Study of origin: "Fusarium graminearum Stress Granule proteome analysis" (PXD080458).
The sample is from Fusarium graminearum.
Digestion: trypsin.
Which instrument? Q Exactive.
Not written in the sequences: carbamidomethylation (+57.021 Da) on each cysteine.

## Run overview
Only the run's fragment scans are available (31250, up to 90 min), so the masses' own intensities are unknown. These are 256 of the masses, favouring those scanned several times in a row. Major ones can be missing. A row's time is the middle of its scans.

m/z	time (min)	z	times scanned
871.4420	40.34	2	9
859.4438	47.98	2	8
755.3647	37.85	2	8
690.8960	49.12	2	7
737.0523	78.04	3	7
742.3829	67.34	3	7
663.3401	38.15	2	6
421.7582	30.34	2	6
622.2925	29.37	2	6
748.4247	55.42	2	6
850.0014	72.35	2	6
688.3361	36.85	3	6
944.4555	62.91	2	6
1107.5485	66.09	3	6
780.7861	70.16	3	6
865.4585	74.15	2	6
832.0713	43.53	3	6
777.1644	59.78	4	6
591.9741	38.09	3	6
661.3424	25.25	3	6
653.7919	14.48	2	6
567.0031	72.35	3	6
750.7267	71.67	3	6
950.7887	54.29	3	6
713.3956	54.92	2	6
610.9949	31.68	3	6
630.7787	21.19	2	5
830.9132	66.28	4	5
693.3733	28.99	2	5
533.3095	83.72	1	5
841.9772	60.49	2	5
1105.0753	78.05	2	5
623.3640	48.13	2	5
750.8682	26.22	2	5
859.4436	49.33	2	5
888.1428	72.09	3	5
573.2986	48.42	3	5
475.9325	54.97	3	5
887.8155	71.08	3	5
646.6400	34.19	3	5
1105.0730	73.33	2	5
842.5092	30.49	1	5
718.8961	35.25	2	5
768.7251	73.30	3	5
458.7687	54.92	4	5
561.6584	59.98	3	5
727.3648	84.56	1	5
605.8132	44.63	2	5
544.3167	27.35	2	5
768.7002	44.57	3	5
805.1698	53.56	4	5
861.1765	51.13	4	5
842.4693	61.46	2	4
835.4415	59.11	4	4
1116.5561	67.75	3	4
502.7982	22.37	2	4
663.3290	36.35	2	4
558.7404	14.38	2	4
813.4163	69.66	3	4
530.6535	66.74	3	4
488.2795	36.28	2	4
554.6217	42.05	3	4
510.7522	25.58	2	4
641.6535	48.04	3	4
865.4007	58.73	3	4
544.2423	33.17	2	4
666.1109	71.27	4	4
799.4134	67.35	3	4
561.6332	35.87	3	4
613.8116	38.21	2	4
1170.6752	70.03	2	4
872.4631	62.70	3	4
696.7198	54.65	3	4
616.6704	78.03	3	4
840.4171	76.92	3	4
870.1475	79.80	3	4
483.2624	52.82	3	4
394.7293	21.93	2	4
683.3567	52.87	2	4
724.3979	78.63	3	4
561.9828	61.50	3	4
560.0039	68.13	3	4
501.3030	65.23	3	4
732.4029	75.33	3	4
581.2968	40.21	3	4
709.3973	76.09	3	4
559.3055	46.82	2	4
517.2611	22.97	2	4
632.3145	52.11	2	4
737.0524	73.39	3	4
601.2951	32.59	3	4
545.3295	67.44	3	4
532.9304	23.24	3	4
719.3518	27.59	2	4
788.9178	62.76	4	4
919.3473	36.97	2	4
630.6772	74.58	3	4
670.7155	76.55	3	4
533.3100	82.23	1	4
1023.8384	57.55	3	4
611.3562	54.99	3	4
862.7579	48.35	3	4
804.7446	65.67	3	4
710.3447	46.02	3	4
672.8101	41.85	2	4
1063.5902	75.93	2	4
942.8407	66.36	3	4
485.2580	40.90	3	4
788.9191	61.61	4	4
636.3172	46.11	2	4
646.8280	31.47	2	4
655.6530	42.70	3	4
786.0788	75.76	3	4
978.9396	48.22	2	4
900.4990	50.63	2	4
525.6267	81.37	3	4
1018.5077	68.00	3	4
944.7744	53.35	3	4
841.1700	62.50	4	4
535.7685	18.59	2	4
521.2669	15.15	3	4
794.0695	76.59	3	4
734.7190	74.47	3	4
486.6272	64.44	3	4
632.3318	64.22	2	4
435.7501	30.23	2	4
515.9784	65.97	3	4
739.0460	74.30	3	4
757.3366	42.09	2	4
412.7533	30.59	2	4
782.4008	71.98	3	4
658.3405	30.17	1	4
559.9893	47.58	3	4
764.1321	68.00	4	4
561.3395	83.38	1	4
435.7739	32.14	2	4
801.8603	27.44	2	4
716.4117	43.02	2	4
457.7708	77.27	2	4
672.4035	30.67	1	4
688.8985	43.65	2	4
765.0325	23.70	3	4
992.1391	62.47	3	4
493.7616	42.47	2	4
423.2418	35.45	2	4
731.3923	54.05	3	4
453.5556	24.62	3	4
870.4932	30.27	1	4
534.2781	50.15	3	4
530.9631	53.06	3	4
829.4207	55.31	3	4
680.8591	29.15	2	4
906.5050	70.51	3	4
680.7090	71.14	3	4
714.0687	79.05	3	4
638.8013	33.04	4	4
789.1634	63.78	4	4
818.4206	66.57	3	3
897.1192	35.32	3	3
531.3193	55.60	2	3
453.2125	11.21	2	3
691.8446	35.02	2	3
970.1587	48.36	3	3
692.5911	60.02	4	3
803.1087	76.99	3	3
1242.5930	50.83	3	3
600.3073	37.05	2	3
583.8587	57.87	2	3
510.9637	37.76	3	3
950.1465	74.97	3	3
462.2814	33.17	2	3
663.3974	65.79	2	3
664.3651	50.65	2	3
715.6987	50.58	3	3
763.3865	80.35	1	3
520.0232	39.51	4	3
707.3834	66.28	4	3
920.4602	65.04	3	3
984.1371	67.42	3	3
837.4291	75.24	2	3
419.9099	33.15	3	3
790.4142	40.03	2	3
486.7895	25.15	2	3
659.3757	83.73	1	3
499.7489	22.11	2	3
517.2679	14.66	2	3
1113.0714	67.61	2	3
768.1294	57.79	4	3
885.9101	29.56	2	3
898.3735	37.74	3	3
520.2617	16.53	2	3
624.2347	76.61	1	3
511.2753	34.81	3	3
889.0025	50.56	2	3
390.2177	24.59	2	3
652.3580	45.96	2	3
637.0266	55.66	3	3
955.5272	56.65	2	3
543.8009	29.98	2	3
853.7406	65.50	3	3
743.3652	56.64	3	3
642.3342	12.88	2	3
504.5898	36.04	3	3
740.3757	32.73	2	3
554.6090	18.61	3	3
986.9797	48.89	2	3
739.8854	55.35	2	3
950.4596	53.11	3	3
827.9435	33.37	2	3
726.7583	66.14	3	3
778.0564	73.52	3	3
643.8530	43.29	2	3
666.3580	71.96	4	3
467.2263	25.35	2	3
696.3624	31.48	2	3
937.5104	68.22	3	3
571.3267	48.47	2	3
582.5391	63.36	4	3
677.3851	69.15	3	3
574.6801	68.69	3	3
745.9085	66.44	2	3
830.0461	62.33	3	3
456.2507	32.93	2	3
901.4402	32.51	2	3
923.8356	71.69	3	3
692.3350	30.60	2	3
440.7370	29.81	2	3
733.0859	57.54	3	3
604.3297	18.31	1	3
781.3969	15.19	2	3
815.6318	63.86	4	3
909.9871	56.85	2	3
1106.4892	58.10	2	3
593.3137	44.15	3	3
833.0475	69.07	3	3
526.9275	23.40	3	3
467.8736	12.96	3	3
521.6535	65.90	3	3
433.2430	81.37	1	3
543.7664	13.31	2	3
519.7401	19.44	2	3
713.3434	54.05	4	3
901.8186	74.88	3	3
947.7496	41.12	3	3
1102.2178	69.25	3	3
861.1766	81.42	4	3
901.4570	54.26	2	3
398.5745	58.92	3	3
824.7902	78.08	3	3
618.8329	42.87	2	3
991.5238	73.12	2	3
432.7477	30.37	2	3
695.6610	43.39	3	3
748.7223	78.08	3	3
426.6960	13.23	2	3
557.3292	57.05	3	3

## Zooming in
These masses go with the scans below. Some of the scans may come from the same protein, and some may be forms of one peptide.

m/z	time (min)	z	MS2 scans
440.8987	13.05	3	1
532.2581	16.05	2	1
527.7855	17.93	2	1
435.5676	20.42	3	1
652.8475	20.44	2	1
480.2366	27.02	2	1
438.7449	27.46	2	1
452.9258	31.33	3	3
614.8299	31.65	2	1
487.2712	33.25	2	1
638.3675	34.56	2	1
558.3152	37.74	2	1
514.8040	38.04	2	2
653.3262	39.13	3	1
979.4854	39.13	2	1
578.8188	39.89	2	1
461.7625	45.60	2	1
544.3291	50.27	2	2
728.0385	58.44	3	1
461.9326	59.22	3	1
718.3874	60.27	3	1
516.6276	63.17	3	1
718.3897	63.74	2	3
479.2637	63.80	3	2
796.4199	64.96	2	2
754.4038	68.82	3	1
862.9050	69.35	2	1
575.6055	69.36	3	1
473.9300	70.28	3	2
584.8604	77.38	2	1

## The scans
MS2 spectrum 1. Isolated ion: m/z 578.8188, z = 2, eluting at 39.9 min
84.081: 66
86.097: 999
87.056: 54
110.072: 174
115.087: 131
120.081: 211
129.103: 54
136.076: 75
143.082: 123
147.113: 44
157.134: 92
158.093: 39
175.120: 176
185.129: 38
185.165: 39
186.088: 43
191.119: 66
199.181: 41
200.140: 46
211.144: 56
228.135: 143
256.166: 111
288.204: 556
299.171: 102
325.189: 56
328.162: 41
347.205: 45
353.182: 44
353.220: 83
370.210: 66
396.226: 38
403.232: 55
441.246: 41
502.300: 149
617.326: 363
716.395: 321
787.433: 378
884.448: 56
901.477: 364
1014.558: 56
Proposed peptides:
1) AALNAVDVDLR 0.99
Source protein: Actin-related protein 4 (ARP4, Q4IPI4, Gibberella zeae)
What each peak is:
86.097  imm L/I
87.056  imm N
115.087  a(2)
143.082  b(2)
157.134  internal AL-CO
158.093  y(1)-NH3
175.120  y(1)
185.129  internal AL
186.088  internal NA
200.140  internal LN-CO
228.135  internal LN
256.166  b(3)
288.204  y(2)
299.171  internal ALN
353.182  b(4)-NH3
370.210  b(4)
403.232  y(3)
441.246  b(5)
502.300  y(4)
617.326  y(5)
716.395  y(6)
787.433  y(7)
884.448  y(8)-NH3
901.477  y(8)
1014.558  y(9)

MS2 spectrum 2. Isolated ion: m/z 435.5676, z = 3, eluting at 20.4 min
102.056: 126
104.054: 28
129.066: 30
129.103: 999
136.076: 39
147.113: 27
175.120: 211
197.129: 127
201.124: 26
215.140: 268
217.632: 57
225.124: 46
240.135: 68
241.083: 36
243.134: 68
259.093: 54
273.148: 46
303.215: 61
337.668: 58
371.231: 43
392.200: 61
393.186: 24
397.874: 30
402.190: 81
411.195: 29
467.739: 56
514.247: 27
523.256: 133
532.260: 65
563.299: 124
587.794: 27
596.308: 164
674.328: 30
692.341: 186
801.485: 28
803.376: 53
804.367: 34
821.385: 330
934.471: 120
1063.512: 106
Proposed peptides:
1) IKEIEEEMKR 0.99
Source protein: Uncharacterized protein (FUG_LOCUS89403, A0A2H3HL50, Gibberella zeae)
What each peak is:
102.056  imm E
104.054  imm M
175.120  y(1)
215.140  internal EI-CO
217.632  y(3)^2+
225.124  internal EI-H2O
241.083  internal EE-H2O
243.134  internal EI
259.093  internal EE
273.148  y(4)-H2O^2+
303.215  y(2)
337.668  y(5)-H2O^2+
371.231  b(3)
397.874  y(9)^3+
402.190  y(6)-H2O^2+
411.195  y(6)^2+
467.739  y(7)^2+
523.256  y(8)-H2O^2+
532.260  y(8)^2+
563.299  y(4)
587.794  y(9)-NH3^2+
596.308  y(9)^2+
674.328  y(5)-H2O
692.341  y(5)
803.376  y(6)-H2O
821.385  y(6)
934.471  y(7)
1063.512  y(8)

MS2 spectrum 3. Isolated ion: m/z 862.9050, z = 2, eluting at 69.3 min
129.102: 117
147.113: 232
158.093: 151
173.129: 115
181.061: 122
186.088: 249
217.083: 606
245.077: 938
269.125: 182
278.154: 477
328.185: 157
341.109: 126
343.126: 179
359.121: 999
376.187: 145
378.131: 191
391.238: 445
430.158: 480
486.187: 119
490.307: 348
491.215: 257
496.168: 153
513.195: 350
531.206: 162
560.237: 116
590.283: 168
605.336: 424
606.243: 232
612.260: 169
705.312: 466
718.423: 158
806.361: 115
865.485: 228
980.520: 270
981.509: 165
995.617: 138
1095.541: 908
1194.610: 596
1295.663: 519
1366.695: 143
Proposed peptides:
1) DENATVDDFIDVIMK 0.99
Source protein: Uncharacterized protein (FUG_LOCUS89403, A0A2H3HL50, Gibberella zeae)
What each peak is:
129.102  y(1)-H2O
147.113  y(1)
158.093  internal NA-CO
186.088  internal NA
217.083  a(2)
245.077  b(2)
278.154  y(2)
328.185  internal IDV
341.109  b(3)-H2O
359.121  b(3)
376.187  internal DFI
378.131  internal DDF
391.238  y(3)
430.158  b(4)
490.307  y(4)
491.215  internal DDFI
513.195  b(5)-H2O
531.206  b(5)
605.336  y(5)
612.260  b(6)-H2O
718.423  y(6)
865.485  y(7)
980.520  y(8)
1095.541  y(9)
1194.610  y(10)
1295.663  y(11)
1366.695  y(12)

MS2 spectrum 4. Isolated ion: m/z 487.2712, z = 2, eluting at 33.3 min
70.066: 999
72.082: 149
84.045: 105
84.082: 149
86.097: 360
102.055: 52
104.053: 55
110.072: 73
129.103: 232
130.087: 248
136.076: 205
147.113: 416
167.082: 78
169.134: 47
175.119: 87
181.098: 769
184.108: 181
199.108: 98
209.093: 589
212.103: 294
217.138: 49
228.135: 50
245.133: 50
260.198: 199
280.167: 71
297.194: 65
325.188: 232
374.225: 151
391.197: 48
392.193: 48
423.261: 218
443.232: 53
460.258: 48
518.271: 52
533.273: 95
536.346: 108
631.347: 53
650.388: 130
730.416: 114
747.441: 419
Proposed peptides:
1) EPPNIYLK 0.99
Source protein: Uncharacterized protein (FUG_LOCUS89403, A0A2H3HL50, Gibberella zeae)
What each peak is:
70.066  imm P
84.045  imm E-H2O
84.082  imm K-NH3
86.097  imm L/I
102.055  a(1)
129.103  y(1)-H2O
130.087  y(1)-NH3
136.076  imm Y
147.113  y(1)
184.108  internal PN-CO
199.108  a(2)
209.093  b(2)-H2O
212.103  internal PN
228.135  internal NI
260.198  y(2)
325.188  internal PNI
374.225  y(6)^2+
391.197  internal NIY
423.261  y(3)
533.273  b(5)-H2O
536.346  y(4)
650.388  y(5)
730.416  y(6)-NH3
747.441  y(6)

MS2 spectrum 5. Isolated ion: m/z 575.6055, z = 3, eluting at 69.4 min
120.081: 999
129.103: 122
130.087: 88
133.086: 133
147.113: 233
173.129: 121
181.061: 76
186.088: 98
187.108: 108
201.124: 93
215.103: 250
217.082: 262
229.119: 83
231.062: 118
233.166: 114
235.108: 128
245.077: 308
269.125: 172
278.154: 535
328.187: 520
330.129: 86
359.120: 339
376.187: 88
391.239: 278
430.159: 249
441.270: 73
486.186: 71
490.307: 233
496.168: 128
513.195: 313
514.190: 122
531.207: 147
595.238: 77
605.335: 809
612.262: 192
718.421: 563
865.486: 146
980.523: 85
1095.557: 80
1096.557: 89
The same neutral mass as scan 3, at another charge and at about the same time. The peaks in common include that scan's y(1), y(2), y(3), y(4), y(5), y(6), y(7) and y(8).
Proposed peptides:
1) DENATVDDFIDVIMK 0.99
Source protein: Uncharacterized protein (FUG_LOCUS89403, A0A2H3HL50, Gibberella zeae)
What each peak is:
120.081  imm F
129.103  y(1)-H2O
130.087  y(1)-NH3
147.113  y(1)
173.129  internal TV-CO
186.088  internal NA
187.108  internal VD-CO
201.124  internal TV
215.103  internal VD
217.082  a(2)
229.119  internal ID
231.062  internal DD
245.077  b(2)
278.154  y(2)
328.187  internal IDV
330.129  internal VDD
359.120  b(3)
376.187  internal DFI
391.239  y(3)
430.159  b(4)
441.270  internal IDVI
490.307  y(4)
513.195  b(5)-H2O
531.207  b(5)
605.335  y(5)
612.262  b(6)-H2O
718.421  y(6)
865.486  y(7)
980.523  y(8)

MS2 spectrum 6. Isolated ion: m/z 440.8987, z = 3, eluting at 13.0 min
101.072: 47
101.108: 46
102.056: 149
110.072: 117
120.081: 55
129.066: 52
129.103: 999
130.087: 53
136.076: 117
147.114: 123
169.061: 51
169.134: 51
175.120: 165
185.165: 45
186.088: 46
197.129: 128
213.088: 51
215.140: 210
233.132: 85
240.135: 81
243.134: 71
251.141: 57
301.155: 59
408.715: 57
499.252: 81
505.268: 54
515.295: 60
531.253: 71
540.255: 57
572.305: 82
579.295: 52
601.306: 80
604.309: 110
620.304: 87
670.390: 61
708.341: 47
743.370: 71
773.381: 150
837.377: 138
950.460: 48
Relative to scan 2, this peptide measures about 15.99 Da heavier. Shared peaks include that scan's y(1). Shifted by that mass, divided by the ion's charge: that scan's y(4) to 579.295, y(5) to 708.341, y(6) to 837.377, y(7) to 950.460, y(8)^2+ to 540.255.
Proposed peptides:
1) IKEIEEEM[Oxidation]KR 0.99
Source protein: Uncharacterized protein (FUG_LOCUS89403, A0A2H3HL50, Gibberella zeae)
What each peak is:
101.108  imm K
102.056  imm E
175.120  y(1)
515.295  y(4)-CH4SO
531.253  y(8)-H2O^2+
540.255  y(8)^2+
572.305  y(9)-CH4SO^2+
579.295  y(4)
604.309  y(9)^2+
708.341  y(5)
773.381  y(6)-CH4SO
837.377  y(6)
950.460  y(7)

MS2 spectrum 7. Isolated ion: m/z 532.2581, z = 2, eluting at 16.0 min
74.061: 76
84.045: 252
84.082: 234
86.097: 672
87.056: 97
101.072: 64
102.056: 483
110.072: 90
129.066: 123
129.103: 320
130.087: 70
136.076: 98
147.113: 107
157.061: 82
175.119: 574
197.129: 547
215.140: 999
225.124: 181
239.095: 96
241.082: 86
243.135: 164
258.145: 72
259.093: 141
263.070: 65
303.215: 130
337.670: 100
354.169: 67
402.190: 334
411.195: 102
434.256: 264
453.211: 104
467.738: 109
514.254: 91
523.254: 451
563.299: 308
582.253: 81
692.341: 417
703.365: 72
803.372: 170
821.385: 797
Compared with scan 2, this peptide measures about 241.18 Da lighter. The peaks in common include scan 2's y(1), y(2), y(4), y(5), y(6), y(6)^2+ and y(7)^2+.
Proposed peptides:
1) EIEEEMKR 0.99
Source protein: Uncharacterized protein (FUG_LOCUS89403, A0A2H3HL50, Gibberella zeae)
What each peak is:
84.045  imm E-H2O
84.082  imm K-NH3
86.097  imm L/I
102.056  a(1)
175.119  y(1)
215.140  a(2)
225.124  b(2)-H2O
241.082  internal EE-H2O
243.135  b(2)
259.093  internal EE
303.215  y(2)
337.670  y(5)-H2O^2+
354.169  b(3)-H2O
402.190  y(6)-H2O^2+
411.195  y(6)^2+
434.256  y(3)
467.738  y(7)^2+
523.254  parent-H2O^2+
563.299  y(4)
692.341  y(5)
803.372  y(6)-H2O
821.385  y(6)

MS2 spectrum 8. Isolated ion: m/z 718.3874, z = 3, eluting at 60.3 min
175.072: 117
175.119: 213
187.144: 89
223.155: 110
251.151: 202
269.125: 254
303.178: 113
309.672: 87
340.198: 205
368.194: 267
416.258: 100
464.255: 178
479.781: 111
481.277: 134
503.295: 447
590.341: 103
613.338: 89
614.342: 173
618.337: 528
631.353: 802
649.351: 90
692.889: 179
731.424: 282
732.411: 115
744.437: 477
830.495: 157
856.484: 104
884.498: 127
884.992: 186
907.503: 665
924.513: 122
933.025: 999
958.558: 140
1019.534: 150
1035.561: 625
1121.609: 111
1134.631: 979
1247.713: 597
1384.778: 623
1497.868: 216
Proposed peptides:
1) SSNPGNVLHIVQYLQSIQR 0.99
Source protein: PUA domain-containing protein (FUG_LOCUS245025, A0A4U9EXT9, Gibberella zeae)
What each peak is:
175.072  b(2)
175.119  y(1)
223.155  internal LH-CO
251.151  internal LH
269.125  internal NPG
303.178  y(2)
368.194  internal PGNV
416.258  y(3)
481.277  internal PGNVL
503.295  y(4)
613.338  y(5)-H2O
618.337  internal PGNVLH
631.353  y(5)
692.889  y(11)^2+
744.437  y(6)
884.498  y(15)^2+
884.992  y(15)^2+ iso1
907.503  y(7)
924.513  y(16)-NH3^2+
933.025  y(16)^2+
1019.534  b(10)
1035.561  y(8)
1134.631  y(9)
1247.713  y(10)
1384.778  y(11)
1497.868  y(12)

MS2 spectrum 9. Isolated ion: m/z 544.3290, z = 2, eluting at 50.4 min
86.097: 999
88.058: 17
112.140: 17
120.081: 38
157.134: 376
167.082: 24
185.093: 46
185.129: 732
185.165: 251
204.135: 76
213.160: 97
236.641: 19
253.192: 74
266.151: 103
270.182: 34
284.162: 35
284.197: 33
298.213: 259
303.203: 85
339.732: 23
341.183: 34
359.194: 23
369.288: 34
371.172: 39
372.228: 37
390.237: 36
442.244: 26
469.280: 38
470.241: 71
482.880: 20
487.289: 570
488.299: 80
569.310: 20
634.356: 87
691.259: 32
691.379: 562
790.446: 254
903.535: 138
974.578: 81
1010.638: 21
Proposed peptides:
1) IALVGFPSVGK 0.99
Source protein: Uncharacterized protein (FUG_LOCUS89403, A0A2H3HL50, Gibberella zeae)
What each peak is:
86.097  imm L/I
120.081  imm F
157.134  a(2)
167.082  internal PS-H2O
185.093  internal PS
185.129  b(2)
185.165  internal LV-CO
204.135  y(2)
213.160  internal LV
266.151  internal PSV-H2O
270.182  internal LVG
284.162  internal PSV
284.197  internal ALV
298.213  b(3)
303.203  y(3)
341.183  internal PSVG
372.228  y(4)-H2O
390.237  y(4)
469.280  y(5)-H2O
487.289  y(5)
634.356  y(6)
691.379  y(7)
790.446  y(8)
903.535  y(9)
974.578  y(10)

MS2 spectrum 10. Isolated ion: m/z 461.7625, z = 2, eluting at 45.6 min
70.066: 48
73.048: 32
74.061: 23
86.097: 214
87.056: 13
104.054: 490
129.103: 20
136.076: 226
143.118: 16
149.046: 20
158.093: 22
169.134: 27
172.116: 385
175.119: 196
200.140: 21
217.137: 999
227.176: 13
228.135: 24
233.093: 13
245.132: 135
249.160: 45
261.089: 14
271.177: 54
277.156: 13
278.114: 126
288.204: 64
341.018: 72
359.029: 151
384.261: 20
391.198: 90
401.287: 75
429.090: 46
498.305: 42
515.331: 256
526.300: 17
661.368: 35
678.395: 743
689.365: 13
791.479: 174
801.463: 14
Proposed peptides:
1) MLYNILR 0.99
Source protein: Uncharacterized protein (FUG_LOCUS89403, A0A2H3HL50, Gibberella zeae)
What each peak is:
86.097  imm L/I
87.056  imm N
104.054  imm M
136.076  imm Y
158.093  y(1)-NH3
175.119  y(1)
200.140  internal NI-CO
217.137  a(2)
227.176  internal IL
228.135  internal NI
245.132  b(2)
249.160  internal LY-CO
271.177  y(2)-NH3
277.156  internal LY
278.114  internal YN
288.204  y(2)
384.261  y(3)-NH3
391.198  internal LYN
401.287  y(3)
498.305  y(4)-NH3
515.331  y(4)
661.368  y(5)-NH3
678.395  y(5)
791.479  y(6)

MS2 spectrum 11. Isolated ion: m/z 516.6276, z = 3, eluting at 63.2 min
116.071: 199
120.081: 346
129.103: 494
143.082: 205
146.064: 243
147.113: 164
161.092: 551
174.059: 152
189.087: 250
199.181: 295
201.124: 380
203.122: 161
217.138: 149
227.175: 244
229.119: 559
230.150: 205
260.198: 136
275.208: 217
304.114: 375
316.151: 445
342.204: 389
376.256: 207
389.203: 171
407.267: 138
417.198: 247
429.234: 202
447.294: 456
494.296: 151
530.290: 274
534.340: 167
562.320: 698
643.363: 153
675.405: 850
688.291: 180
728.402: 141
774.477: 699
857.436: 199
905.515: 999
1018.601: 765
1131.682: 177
Proposed peptides:
1) TSDLILMVLDATKK 0.99
Source protein: Uncharacterized protein (FUG_LOCUS89403, A0A2H3HL50, Gibberella zeae)
What each peak is:
129.103  y(1)-H2O
147.113  y(1)
161.092  a(2)
189.087  b(2)
199.181  internal LI-CO
201.124  internal DL-CO
227.175  internal LI
229.119  internal DL
230.150  internal TK
275.208  y(2)
304.114  b(3)
316.151  internal SDL
342.204  internal DLI
376.256  y(3)
389.203  a(4)
417.198  b(4)
429.234  internal SDLI
447.294  y(4)
562.320  y(5)
643.363  b(6)
675.405  y(6)
774.477  y(7)
905.515  y(8)
1018.601  y(9)
1131.682  y(10)

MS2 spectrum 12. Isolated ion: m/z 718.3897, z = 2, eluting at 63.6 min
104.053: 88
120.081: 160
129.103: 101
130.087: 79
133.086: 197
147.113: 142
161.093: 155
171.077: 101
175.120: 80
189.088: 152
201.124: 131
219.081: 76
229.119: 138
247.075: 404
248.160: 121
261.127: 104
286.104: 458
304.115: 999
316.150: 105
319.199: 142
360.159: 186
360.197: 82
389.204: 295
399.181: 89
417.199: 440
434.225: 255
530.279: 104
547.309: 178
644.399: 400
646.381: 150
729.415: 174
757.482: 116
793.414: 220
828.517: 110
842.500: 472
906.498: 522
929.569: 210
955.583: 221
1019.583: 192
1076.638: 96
Relative to scan 11, the neutral mass is about 112.10 Da lighter. The peaks in common include scan 11's b(2), b(3), b(4) and y(1). Shifted by that mass: that scan's y(8) to 793.414 (y(7) here), y(9) to 906.498 (y(8) here), y(10) to 1019.583 (y(9) here).
Proposed peptides:
1) TSDLILM[Oxidation]VLDATK 0.99
Source protein: Uncharacterized protein (FUG_LOCUS89403, A0A2H3HL50, Gibberella zeae)
What each peak is:
104.053  imm M
129.103  y(1)-H2O
130.087  y(1)-NH3
147.113  y(1)
161.093  a(2)
171.077  b(2)-H2O
189.088  b(2)
201.124  internal DL-CO
229.119  internal DL
248.160  y(2)
261.127  internal LM[Oxidation]
286.104  b(3)-H2O
304.115  b(3)
316.150  internal SDL
319.199  y(3)
360.197  internal LM[Oxidation]V
389.204  a(4)
417.199  b(4)
434.225  y(4)
530.279  b(5)
547.309  y(5)
646.381  y(6)
729.415  y(7)-CH4SO
793.414  y(7)
842.500  y(8)-CH4SO
906.498  y(8)
955.583  y(9)-CH4SO
1019.583  y(9)
Apparently also in the isolation window: MDLFTALPSTLVK (2+), giving b(2) 247.075, b(3) 360.159, y(6) 644.399, y(7) 757.482, y(8) 828.517, y(9) 929.569, y(10) 1076.638

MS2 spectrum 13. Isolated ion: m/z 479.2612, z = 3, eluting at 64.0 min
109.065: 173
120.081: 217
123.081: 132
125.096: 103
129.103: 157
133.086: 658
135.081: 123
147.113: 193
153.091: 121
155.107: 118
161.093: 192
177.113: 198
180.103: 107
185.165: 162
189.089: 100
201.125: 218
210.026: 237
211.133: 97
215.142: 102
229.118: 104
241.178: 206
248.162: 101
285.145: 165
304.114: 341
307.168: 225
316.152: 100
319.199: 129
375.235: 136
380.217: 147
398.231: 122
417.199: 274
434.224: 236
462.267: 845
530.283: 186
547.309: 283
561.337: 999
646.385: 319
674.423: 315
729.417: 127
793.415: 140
The same neutral mass as scan 12, in a different charge state and at about the same time. Shared peaks include that scan's b(5), y(1), y(2), y(3), y(4), y(5), y(6) and y(7).
Proposed peptides:
1) TSDLILM[Oxidation]VLDATK 0.99
Source protein: Uncharacterized protein (FUG_LOCUS89403, A0A2H3HL50, Gibberella zeae)
What each peak is:
129.103  y(1)-H2O
147.113  y(1)
161.093  a(2)
189.089  b(2)
248.162  y(2)
304.114  b(3)
316.152  internal SDL
319.199  y(3)
417.199  b(4)
434.224  y(4)
530.283  b(5)
547.309  y(5)
646.385  y(6)
729.417  y(7)-CH4SO
793.415  y(7)

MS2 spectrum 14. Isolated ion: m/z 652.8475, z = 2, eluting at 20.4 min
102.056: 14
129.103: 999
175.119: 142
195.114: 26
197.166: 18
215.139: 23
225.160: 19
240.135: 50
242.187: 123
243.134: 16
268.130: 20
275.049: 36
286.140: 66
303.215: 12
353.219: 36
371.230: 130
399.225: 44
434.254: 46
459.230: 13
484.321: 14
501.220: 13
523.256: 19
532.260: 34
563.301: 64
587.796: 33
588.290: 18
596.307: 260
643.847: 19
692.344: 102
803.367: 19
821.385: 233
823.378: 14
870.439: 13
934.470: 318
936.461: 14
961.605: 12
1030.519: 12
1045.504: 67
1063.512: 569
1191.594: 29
Same neutral mass as scan 2, in a different charge state and at about the same time. The peaks in common include that scan's y(2), y(4), y(5), y(6), y(7), y(8), y(8)^2+ and y(9)^2+.
Proposed peptides:
1) IKEIEEEMKR 0.99
Source protein: Uncharacterized protein (FUG_LOCUS89403, A0A2H3HL50, Gibberella zeae)
What each peak is:
102.056  imm E
175.119  y(1)
215.139  internal EI-CO
225.160  b(2)-NH3
242.187  b(2)
243.134  internal EI
303.215  y(2)
353.219  b(3)-H2O
371.230  b(3)
434.254  y(3)
459.230  y(7)-NH3^2+
501.220  internal EIEE
523.256  y(8)-H2O^2+
532.260  y(8)^2+
563.301  y(4)
587.796  y(9)-NH3^2+
596.307  y(9)^2+
643.847  parent-H2O^2+
692.344  y(5)
803.367  y(6)-H2O
821.385  y(6)
934.470  y(7)
1045.504  y(8)-H2O
1063.512  y(8)

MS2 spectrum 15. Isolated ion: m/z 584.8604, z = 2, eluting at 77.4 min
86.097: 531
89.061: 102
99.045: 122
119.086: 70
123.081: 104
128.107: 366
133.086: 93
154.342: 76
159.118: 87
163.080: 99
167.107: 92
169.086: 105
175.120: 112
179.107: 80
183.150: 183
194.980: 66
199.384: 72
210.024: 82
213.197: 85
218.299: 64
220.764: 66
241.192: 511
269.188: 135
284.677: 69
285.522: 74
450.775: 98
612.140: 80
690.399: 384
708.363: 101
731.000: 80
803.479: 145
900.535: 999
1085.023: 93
Proposed peptides: not identified

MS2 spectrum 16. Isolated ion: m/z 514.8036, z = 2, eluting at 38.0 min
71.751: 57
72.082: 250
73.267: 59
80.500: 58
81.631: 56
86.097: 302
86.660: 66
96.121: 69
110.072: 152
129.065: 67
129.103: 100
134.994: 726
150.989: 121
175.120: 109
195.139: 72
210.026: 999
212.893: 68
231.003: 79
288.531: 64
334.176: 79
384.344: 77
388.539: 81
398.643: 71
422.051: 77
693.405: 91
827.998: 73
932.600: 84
Proposed peptides: no peptide assigned

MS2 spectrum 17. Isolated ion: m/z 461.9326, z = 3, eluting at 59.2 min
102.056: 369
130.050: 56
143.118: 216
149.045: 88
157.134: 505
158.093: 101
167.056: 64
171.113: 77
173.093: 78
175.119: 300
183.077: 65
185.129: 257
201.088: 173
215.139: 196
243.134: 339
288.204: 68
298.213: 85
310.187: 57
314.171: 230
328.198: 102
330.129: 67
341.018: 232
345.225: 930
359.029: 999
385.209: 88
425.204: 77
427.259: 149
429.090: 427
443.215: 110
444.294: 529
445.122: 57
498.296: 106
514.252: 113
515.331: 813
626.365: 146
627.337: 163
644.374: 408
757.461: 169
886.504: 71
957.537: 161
Proposed peptides:
1) ALLEAELEAVGIR 0.99
Source protein: Uncharacterized protein (FUG_LOCUS89403, A0A2H3HL50, Gibberella zeae)
What each peak is:
102.056  imm E
143.118  internal AV-CO
157.134  a(2)
158.093  y(1)-NH3
171.113  internal AV
173.093  internal EA-CO
175.119  y(1)
183.077  internal EA-H2O
185.129  b(2)
201.088  internal EA
215.139  internal LE-CO
243.134  internal LE
288.204  y(2)
298.213  b(3)
314.171  internal LEA
328.198  y(3)-NH3
330.129  internal EAE
345.225  y(3)
427.259  b(4)
443.215  internal LEAE
444.294  y(4)
498.296  b(5)
515.331  y(5)
626.365  y(6)-H2O
627.337  b(6)
644.374  y(6)
757.461  y(7)
886.504  y(8)
957.537  y(9)

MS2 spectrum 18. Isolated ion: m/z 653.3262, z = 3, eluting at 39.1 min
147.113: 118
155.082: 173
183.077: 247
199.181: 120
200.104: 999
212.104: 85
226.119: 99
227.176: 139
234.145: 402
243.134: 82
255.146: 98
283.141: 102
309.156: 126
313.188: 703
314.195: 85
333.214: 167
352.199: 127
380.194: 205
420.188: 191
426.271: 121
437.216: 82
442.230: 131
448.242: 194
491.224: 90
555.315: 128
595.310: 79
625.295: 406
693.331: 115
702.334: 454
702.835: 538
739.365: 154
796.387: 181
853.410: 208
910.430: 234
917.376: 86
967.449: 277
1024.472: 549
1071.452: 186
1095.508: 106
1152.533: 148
Proposed peptides:
1) AQLLEPGPGAGGGGGSGFDVSK 0.99
Source protein: Uncharacterized protein (FUG_LOCUS89403, A0A2H3HL50, Gibberella zeae)
What each peak is:
147.113  y(1)
155.082  internal PG
183.077  b(2)-NH3
199.181  internal LL-CO
200.104  b(2)
212.104  internal GPG
226.119  internal PGA
227.176  internal LL
234.145  y(2)
243.134  internal LE
283.141  internal GPGA
309.156  internal PGPG
313.188  b(3)
333.214  y(3)
380.194  internal PGPGA
426.271  b(4)
437.216  internal PGPGAG
448.242  y(4)
555.315  b(5)
595.310  y(5)
625.295  y(15)^2+
693.331  y(17)-H2O^2+
702.334  y(17)^2+
702.835  y(17)^2+ iso1
739.365  y(7)
796.387  y(8)
853.410  y(9)
910.430  y(10)
967.449  y(11)
1024.472  y(12)
1095.508  y(13)
1152.533  y(14)

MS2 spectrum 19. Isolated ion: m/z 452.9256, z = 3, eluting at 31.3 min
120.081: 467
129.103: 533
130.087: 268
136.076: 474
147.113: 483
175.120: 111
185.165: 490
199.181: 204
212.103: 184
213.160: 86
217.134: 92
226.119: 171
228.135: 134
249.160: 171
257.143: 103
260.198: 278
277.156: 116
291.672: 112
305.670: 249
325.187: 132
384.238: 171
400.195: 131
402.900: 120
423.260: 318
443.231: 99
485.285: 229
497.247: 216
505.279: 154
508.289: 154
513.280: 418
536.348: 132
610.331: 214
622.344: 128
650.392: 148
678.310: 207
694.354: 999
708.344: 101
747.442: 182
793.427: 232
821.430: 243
Against scan 4, this peptide measures about 383.23 Da heavier. Shared peaks include scan 4's y(1), y(2), y(3), y(4), y(5) and y(6).
Proposed peptides:
1) LNREPPNIYLK 0.99
Source protein: Uncharacterized protein (FUG_LOCUS89403, A0A2H3HL50, Gibberella zeae)
What each peak is:
129.103  y(1)-H2O
130.087  y(1)-NH3
136.076  imm Y
147.113  y(1)
212.103  internal PN
228.135  b(2)
249.160  internal IY-CO
257.143  b(4)^2+
260.198  y(2)
277.156  internal IY
305.670  b(5)^2+
325.187  y(8)^3+
384.238  b(3)
400.195  internal NRE
423.260  y(3)
485.285  a(4)
497.247  internal NREP
513.280  b(4)
536.348  y(4)
610.331  b(5)
622.344  y(10)^2+
650.392  y(5)
747.442  y(6)
821.430  b(7)

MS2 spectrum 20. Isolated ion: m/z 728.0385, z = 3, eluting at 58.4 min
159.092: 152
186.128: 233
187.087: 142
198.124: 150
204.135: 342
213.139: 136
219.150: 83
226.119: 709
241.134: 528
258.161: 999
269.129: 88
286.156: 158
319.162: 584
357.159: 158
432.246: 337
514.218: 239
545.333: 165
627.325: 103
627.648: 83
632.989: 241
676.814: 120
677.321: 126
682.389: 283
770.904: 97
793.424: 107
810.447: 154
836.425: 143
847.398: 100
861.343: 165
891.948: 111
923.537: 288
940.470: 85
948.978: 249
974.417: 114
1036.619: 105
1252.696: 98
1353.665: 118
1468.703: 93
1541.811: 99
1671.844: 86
Proposed peptides: no confident match

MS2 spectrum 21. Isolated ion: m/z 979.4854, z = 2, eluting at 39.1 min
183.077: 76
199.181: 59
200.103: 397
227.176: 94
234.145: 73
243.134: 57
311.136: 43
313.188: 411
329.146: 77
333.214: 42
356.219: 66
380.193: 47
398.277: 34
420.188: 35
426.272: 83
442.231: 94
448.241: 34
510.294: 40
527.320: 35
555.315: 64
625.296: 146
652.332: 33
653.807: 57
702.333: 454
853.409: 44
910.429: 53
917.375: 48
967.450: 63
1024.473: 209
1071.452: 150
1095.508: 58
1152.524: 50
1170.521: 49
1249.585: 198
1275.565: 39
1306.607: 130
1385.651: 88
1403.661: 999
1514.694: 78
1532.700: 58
The same neutral mass as scan 18, in a different charge state and at about the same time. The peaks in common include scan 18's y(9), y(10), y(11), y(12), y(13), y(14), y(15)^2+ and y(17)^2+.
Proposed peptides:
1) AQLLEPGPGAGGGGGSGFDVSK 0.99
Source protein: Uncharacterized protein (FUG_LOCUS89403, A0A2H3HL50, Gibberella zeae)
What each peak is:
183.077  b(2)-NH3
199.181  internal LL-CO
200.103  b(2)
227.176  internal LL
234.145  y(2)
243.134  internal LE
313.188  b(3)
333.214  y(3)
356.219  internal LLE
380.193  internal PGPGA
398.277  a(4)
426.272  b(4)
448.241  y(4)
527.320  a(5)
555.315  b(5)
625.296  y(15)^2+
652.332  y(6)
653.807  y(16)^2+
702.333  y(17)^2+
853.409  y(9)
910.429  y(10)
967.450  y(11)
1024.473  y(12)
1095.508  y(13)
1152.524  y(14)
1249.585  y(15)
1306.607  y(16)
1385.651  y(17)-H2O
1403.661  y(17)
1514.694  y(18)-H2O
1532.700  y(18)

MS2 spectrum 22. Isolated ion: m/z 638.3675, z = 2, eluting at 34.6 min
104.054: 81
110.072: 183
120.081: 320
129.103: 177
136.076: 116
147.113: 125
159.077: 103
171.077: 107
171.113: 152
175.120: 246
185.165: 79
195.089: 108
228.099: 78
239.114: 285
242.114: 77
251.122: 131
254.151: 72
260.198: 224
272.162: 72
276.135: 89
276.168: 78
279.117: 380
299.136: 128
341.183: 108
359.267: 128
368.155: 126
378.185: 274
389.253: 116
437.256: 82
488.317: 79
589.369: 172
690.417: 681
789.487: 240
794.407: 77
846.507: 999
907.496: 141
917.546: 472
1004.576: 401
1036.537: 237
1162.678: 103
Proposed peptides:
1) LGTSAGVTTVITR 0.99
Source protein: PUA domain-containing protein (FUG_LOCUS245025, A0A4U9EXT9, Gibberella zeae)
What each peak is:
159.077  internal GT
171.113  b(2)
175.120  y(1)
254.151  b(3)-H2O
272.162  b(3)
276.168  y(2)
341.183  b(4)-H2O
389.253  y(3)
488.317  y(4)
589.369  y(5)
690.417  y(6)
789.487  y(7)
846.507  y(8)
917.546  y(9)
1004.576  y(10)

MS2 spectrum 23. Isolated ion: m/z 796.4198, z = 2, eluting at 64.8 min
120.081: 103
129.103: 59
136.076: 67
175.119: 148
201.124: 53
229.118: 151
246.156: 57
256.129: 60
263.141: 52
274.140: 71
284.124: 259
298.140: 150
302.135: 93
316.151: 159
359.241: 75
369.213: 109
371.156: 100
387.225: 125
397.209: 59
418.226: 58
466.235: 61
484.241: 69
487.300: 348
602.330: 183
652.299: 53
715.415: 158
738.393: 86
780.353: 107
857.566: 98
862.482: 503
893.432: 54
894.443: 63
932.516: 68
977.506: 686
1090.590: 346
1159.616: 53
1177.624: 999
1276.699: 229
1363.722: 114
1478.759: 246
Proposed peptides:
1) IDSVSLDFLDQLAR 0.99
Source protein: Uncharacterized protein (FUG_LOCUS89403, A0A2H3HL50, Gibberella zeae)
What each peak is:
120.081  imm F
175.119  y(1)
201.124  a(2)
229.118  b(2)
246.156  y(2)
256.129  internal SVS-H2O
274.140  internal SVS
284.124  internal DSV-H2O
298.140  b(3)-H2O
302.135  internal DSV
316.151  b(3)
359.241  y(3)
387.225  internal SVSL
397.209  b(4)-H2O
484.241  b(5)-H2O
487.300  y(4)
602.330  y(5)
715.415  y(6)
862.482  y(7)
977.506  y(8)
1090.590  y(9)
1159.616  y(10)-H2O
1177.624  y(10)
1276.699  y(11)
1363.722  y(12)
1478.759  y(13)

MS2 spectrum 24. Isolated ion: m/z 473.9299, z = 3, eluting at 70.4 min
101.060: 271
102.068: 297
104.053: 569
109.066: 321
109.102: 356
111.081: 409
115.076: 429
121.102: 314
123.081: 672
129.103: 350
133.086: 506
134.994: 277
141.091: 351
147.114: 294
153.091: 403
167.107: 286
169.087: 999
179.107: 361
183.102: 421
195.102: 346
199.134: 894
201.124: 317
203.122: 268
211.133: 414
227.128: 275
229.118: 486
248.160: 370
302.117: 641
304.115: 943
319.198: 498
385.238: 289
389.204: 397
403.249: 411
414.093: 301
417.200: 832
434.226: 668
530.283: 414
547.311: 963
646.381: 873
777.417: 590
Against scan 13, this peptide measures about 15.99 Da lighter. The peaks in common include that scan's b(4), b(5), y(1), y(2), y(3), y(4), y(5) and y(6). Shifted by that mass: scan 13's y(7) to 777.417.
Proposed peptides:
1) TSDLILMVLDATK 0.99
Source protein: Uncharacterized protein (FUG_LOCUS89403, A0A2H3HL50, Gibberella zeae)
What each peak is:
104.053  imm M
129.103  y(1)-H2O
147.114  y(1)
248.160  y(2)
304.115  b(3)
319.198  y(3)
389.204  a(4)
417.200  b(4)
434.226  y(4)
530.283  b(5)
547.311  y(5)
646.381  y(6)
777.417  y(7)

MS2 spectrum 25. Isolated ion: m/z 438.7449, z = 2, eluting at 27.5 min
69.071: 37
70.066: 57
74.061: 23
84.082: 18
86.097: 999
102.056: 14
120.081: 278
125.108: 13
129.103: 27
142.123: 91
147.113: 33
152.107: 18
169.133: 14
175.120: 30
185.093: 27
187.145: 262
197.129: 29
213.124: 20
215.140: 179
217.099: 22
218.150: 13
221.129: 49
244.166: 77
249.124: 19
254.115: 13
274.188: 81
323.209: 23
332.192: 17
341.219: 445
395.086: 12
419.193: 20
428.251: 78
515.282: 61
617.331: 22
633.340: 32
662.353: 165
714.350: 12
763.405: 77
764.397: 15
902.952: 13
Proposed peptides:
1) ITFSSPPK 0.99
Source protein: Uncharacterized protein (FUG_LOCUS89403, A0A2H3HL50, Gibberella zeae)
What each peak is:
70.066  imm P
74.061  imm T
84.082  imm K-NH3
86.097  imm L/I
120.081  imm F
129.103  y(1)-H2O
147.113  y(1)
185.093  internal SP
187.145  a(2)
197.129  b(2)-H2O
215.140  b(2)
221.129  internal TF-CO
244.166  y(2)
249.124  internal TF
323.209  y(3)-H2O
341.219  y(3)
419.193  internal FSSP
428.251  y(4)
515.282  y(5)
662.353  y(6)
763.405  y(7)

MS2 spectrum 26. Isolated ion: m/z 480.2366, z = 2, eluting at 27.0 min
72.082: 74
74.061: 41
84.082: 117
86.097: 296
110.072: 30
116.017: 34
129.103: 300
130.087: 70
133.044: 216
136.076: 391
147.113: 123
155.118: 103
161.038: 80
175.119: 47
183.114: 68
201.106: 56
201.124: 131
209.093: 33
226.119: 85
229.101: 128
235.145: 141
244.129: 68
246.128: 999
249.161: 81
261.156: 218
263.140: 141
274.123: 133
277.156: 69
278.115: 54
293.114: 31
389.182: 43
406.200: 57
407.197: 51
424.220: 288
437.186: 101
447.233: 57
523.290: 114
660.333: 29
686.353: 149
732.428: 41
Proposed peptides:
1) CLYVYNK 0.99
Source protein: Uncharacterized protein (FUG_LOCUS89403, A0A2H3HL50, Gibberella zeae)
What each peak is:
72.082  imm V
84.082  imm K-NH3
86.097  imm L/I
129.103  y(1)-H2O
130.087  y(1)-NH3
133.044  a(1)
136.076  imm Y
147.113  y(1)
235.145  internal YV-CO
244.129  y(2)-NH3
246.128  a(2)
249.161  internal LY-CO
261.156  y(2)
263.140  internal YV
274.123  b(2)
277.156  internal LY
278.115  internal YN
407.197  y(3)-NH3
424.220  y(3)
437.186  b(3)
523.290  y(4)
686.353  y(5)

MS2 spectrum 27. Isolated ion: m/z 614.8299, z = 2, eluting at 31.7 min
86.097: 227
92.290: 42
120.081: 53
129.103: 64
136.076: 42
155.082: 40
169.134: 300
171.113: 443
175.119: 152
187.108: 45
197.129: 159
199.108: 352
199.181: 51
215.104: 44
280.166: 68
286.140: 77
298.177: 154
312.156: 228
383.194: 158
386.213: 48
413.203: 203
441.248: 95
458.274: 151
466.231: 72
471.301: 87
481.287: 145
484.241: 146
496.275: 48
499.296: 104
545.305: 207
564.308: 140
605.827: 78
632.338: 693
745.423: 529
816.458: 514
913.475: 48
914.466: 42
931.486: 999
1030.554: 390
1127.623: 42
Proposed peptides:
1) TPVDALSSPSVR 0.99
Source protein: Actin-related protein 4 (ARP4, Q4IPI4, Gibberella zeae)
What each peak is:
86.097  imm L/I
169.134  internal PV-CO
171.113  a(2)
175.119  y(1)
187.108  internal SV
197.129  internal PV
199.108  b(2)
215.104  internal VD
280.166  b(3)-H2O
286.140  internal VDA
298.177  b(3)
312.156  internal PVD
383.194  internal PVDA
413.203  b(4)
441.248  y(4)-NH3
458.274  y(4)
466.231  b(5)-H2O
484.241  b(5)
496.275  internal PVDAL
545.305  y(5)
564.308  y(11)^2+
605.827  parent-H2O^2+
632.338  y(6)
745.423  y(7)
816.458  y(8)
913.475  y(9)-H2O
914.466  y(9)-NH3
931.486  y(9)
1030.554  y(10)

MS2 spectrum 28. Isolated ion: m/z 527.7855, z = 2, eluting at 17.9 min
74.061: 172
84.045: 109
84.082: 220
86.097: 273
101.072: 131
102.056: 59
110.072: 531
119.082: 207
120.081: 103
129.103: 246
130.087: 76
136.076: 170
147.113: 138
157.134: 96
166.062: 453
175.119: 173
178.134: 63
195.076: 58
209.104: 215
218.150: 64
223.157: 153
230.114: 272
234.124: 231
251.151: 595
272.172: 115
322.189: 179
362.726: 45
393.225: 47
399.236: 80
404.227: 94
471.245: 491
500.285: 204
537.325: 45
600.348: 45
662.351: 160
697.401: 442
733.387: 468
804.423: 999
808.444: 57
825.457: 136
Proposed peptides:
1) IHAAGLTSER 0.99
Source protein: Actin-related protein 4 (ARP4, Q4IPI4, Gibberella zeae)
What each peak is:
74.061  imm T
84.045  imm E-H2O
86.097  imm L/I
102.056  imm E
110.072  imm H
175.119  y(1)
209.104  internal HA
223.157  a(2)
251.151  b(2)
322.189  b(3)
393.225  b(4)
471.245  y(9)^2+
662.351  y(6)
733.387  y(7)
804.423  y(8)

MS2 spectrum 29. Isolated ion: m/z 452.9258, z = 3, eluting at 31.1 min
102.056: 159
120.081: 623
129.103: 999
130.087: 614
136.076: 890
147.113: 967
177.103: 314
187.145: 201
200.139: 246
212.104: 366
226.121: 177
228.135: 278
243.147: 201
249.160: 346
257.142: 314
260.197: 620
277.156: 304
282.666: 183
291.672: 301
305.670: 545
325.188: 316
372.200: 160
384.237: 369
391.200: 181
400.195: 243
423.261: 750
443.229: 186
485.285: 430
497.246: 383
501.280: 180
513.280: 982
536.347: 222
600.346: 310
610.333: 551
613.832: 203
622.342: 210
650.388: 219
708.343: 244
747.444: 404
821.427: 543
Same precursor as scan 19 and at about the same time. Shared peaks include scan 19's b(7), y(1), y(2), y(3), y(4), y(5), y(6) and y(10)^2+.
Proposed peptides:
1) LNREPPNIYLK 0.99
Source protein: Uncharacterized protein (FUG_LOCUS89403, A0A2H3HL50, Gibberella zeae)
What each peak is:
102.056  imm E
129.103  y(1)-H2O
130.087  y(1)-NH3
136.076  imm Y
147.113  y(1)
200.139  a(2)
212.104  internal PN
228.135  b(2)
249.160  internal IY-CO
257.142  b(4)^2+
260.197  y(2)
277.156  internal IY
305.670  b(5)^2+
325.188  internal PNI
384.237  b(3)
391.200  internal NIY
400.195  internal NRE
423.261  y(3)
485.285  a(4)
497.246  internal NREP
513.280  b(4)
536.347  y(4)
610.333  b(5)
613.832  y(10)-NH3^2+
622.342  y(10)^2+
650.388  y(5)
747.444  y(6)
821.427  b(7)

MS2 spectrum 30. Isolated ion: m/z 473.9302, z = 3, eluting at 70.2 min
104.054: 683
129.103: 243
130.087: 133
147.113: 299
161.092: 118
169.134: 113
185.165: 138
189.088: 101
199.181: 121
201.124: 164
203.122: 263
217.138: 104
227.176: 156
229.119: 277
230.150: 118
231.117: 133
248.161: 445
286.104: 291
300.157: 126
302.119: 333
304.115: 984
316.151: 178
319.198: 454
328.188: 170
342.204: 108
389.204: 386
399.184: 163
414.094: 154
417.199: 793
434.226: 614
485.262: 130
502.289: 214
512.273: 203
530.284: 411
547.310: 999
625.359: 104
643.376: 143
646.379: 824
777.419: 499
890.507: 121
The same precursor as scan 24 and at about the same time. The peaks in common include that scan's b(5), y(1), y(2), y(3), y(4), y(5), y(6) and y(7).
Proposed peptides:
1) TSDLILMVLDATK 0.99
Source protein: Uncharacterized protein (FUG_LOCUS89403, A0A2H3HL50, Gibberella zeae)
What each peak is:
104.054  imm M
129.103  y(1)-H2O
130.087  y(1)-NH3
147.113  y(1)
161.092  a(2)
189.088  b(2)
199.181  internal LI-CO
201.124  internal DL-CO
203.122  internal MV-CO
227.176  internal LI
229.119  internal DL
230.150  y(2)-H2O
231.117  internal MV
248.161  y(2)
286.104  b(3)-H2O
300.157  internal LDA
304.115  b(3)
316.151  internal SDL
319.198  y(3)
328.188  internal VLD
342.204  internal DLI
389.204  a(4)
399.184  b(4)-H2O
417.199  b(4)
434.226  y(4)
502.289  a(5)
512.273  b(5)-H2O
530.284  b(5)
547.310  y(5)
625.359  b(6)-H2O
646.379  y(6)
777.419  y(7)
890.507  y(8)

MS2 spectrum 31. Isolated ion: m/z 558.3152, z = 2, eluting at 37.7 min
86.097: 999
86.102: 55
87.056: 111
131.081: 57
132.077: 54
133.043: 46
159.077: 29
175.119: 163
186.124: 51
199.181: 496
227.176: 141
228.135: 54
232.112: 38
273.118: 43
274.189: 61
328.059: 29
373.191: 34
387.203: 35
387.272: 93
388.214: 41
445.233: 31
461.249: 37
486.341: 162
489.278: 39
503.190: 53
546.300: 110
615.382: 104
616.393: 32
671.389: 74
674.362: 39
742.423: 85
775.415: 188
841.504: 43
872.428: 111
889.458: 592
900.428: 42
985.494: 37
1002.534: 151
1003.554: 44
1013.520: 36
Proposed peptides:
1) ILNCEVLVR 0.99
Source protein: Uncharacterized protein (FUG_LOCUS89403, A0A2H3HL50, Gibberella zeae)
What each peak is:
86.097  imm L/I
87.056  imm N
133.043  imm C(cam)
175.119  y(1)
199.181  a(2)
227.176  b(2)
228.135  internal LN
274.189  y(2)
387.272  y(3)
388.214  y(6)^2+
445.233  y(7)^2+
486.341  y(4)
503.190  internal NCEV
615.382  y(5)
775.415  y(6)
872.428  y(7)-NH3
889.458  y(7)
1002.534  y(8)

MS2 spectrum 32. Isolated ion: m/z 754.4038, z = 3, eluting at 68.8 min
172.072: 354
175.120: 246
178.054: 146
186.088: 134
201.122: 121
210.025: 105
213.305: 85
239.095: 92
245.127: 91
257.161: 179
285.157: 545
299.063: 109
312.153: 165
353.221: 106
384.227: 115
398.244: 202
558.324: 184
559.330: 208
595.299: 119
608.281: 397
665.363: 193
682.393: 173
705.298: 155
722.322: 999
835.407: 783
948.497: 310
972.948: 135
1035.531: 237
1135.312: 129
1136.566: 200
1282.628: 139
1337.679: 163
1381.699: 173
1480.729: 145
Proposed peptides:
1) GNLLANVVVTGSTSLINGFNDR 0.99
Source protein: Actin-related protein 4 (ARP4, Q4IPI4, Gibberella zeae)
What each peak is:
172.072  b(2)
175.120  y(1)
186.088  internal AN
201.122  internal VT
257.161  a(3)
285.157  b(3)
384.227  internal ANVV
398.244  b(4)
608.281  y(5)
665.363  b(7)-NH3
682.393  b(7)
705.298  y(6)-NH3
722.322  y(6)
835.407  y(7)
948.497  y(8)
1035.531  y(9)
1136.566  y(10)
1480.729  y(14)

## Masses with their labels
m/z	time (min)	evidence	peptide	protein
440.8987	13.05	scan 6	IKEIEEEM[Oxidation]KR	Uncharacterized protein (A0A2H3HL50)
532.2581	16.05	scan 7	EIEEEMKR	Uncharacterized protein (A0A2H3HL50)
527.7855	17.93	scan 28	IHAAGLTSER	ARP4
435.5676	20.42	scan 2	IKEIEEEMKR	Uncharacterized protein (A0A2H3HL50)
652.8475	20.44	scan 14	IKEIEEEMKR	Uncharacterized protein (A0A2H3HL50)
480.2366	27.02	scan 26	CLYVYNK	Uncharacterized protein (A0A2H3HL50)
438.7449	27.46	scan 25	ITFSSPPK	Uncharacterized protein (A0A2H3HL50)
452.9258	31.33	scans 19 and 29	LNREPPNIYLK	Uncharacterized protein (A0A2H3HL50)
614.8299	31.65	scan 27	TPVDALSSPSVR	ARP4
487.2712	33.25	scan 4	EPPNIYLK	Uncharacterized protein (A0A2H3HL50)
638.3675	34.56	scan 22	LGTSAGVTTVITR	PUA domain-containing protein (A0A4U9EXT9)
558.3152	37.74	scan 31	ILNCEVLVR	Uncharacterized protein (A0A2H3HL50)
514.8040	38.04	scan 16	no label	-
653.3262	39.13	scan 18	AQLLEPGPGAGGGGGSGFDVSK	Uncharacterized protein (A0A2H3HL50)
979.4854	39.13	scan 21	AQLLEPGPGAGGGGGSGFDVSK	Uncharacterized protein (A0A2H3HL50)
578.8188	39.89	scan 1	AALNAVDVDLR	ARP4
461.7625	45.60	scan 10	MLYNILR	Uncharacterized protein (A0A2H3HL50)
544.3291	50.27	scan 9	IALVGFPSVGK	Uncharacterized protein (A0A2H3HL50)
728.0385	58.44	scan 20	no label	-
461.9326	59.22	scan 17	ALLEAELEAVGIR	Uncharacterized protein (A0A2H3HL50)
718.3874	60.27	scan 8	SSNPGNVLHIVQYLQSIQR	PUA domain-containing protein (A0A4U9EXT9)
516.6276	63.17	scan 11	TSDLILMVLDATKK	Uncharacterized protein (A0A2H3HL50)
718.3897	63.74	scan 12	TSDLILM[Oxidation]VLDATK	Uncharacterized protein (A0A2H3HL50)
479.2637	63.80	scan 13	TSDLILM[Oxidation]VLDATK	Uncharacterized protein (A0A2H3HL50)
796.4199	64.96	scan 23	IDSVSLDFLDQLAR	Uncharacterized protein (A0A2H3HL50)
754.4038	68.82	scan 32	GNLLANVVVTGSTSLINGFNDR	ARP4
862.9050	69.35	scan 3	DENATVDDFIDVIMK	Uncharacterized protein (A0A2H3HL50)
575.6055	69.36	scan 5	DENATVDDFIDVIMK	Uncharacterized protein (A0A2H3HL50)
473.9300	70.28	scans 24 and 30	TSDLILMVLDATK	Uncharacterized protein (A0A2H3HL50)
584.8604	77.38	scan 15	no label	-

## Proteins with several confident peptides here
- Scans 1, 27, 28 and 32: 4 peptides of Actin-related protein 4 (ARP4, Q4IPI4, Gibberella zeae). These scans cover residues 260-271, 374-406 and 422-431 of its 471 residues.
- Scans 2, 3, 4, 5, 6, 7, 9, 10, 11, 12, 13, 14, 17, 18, 19, 21, 23, 24, 25, 26, 29, 30 and 31: 15 peptides of Uncharacterized protein (FUG_LOCUS89403, A0A2H3HL50, Gibberella zeae). These scans cover residues 8-17, 40-61, 67-77, 141-154, 159-182, 191-198, 204-210, 214-237 and 245-265 of its 371 residues.
- Scans 8 and 22: 2 peptides of PUA domain-containing protein (FUG_LOCUS245025, A0A4U9EXT9, Gibberella zeae). These scans cover residues 227-258 of its 444 residues.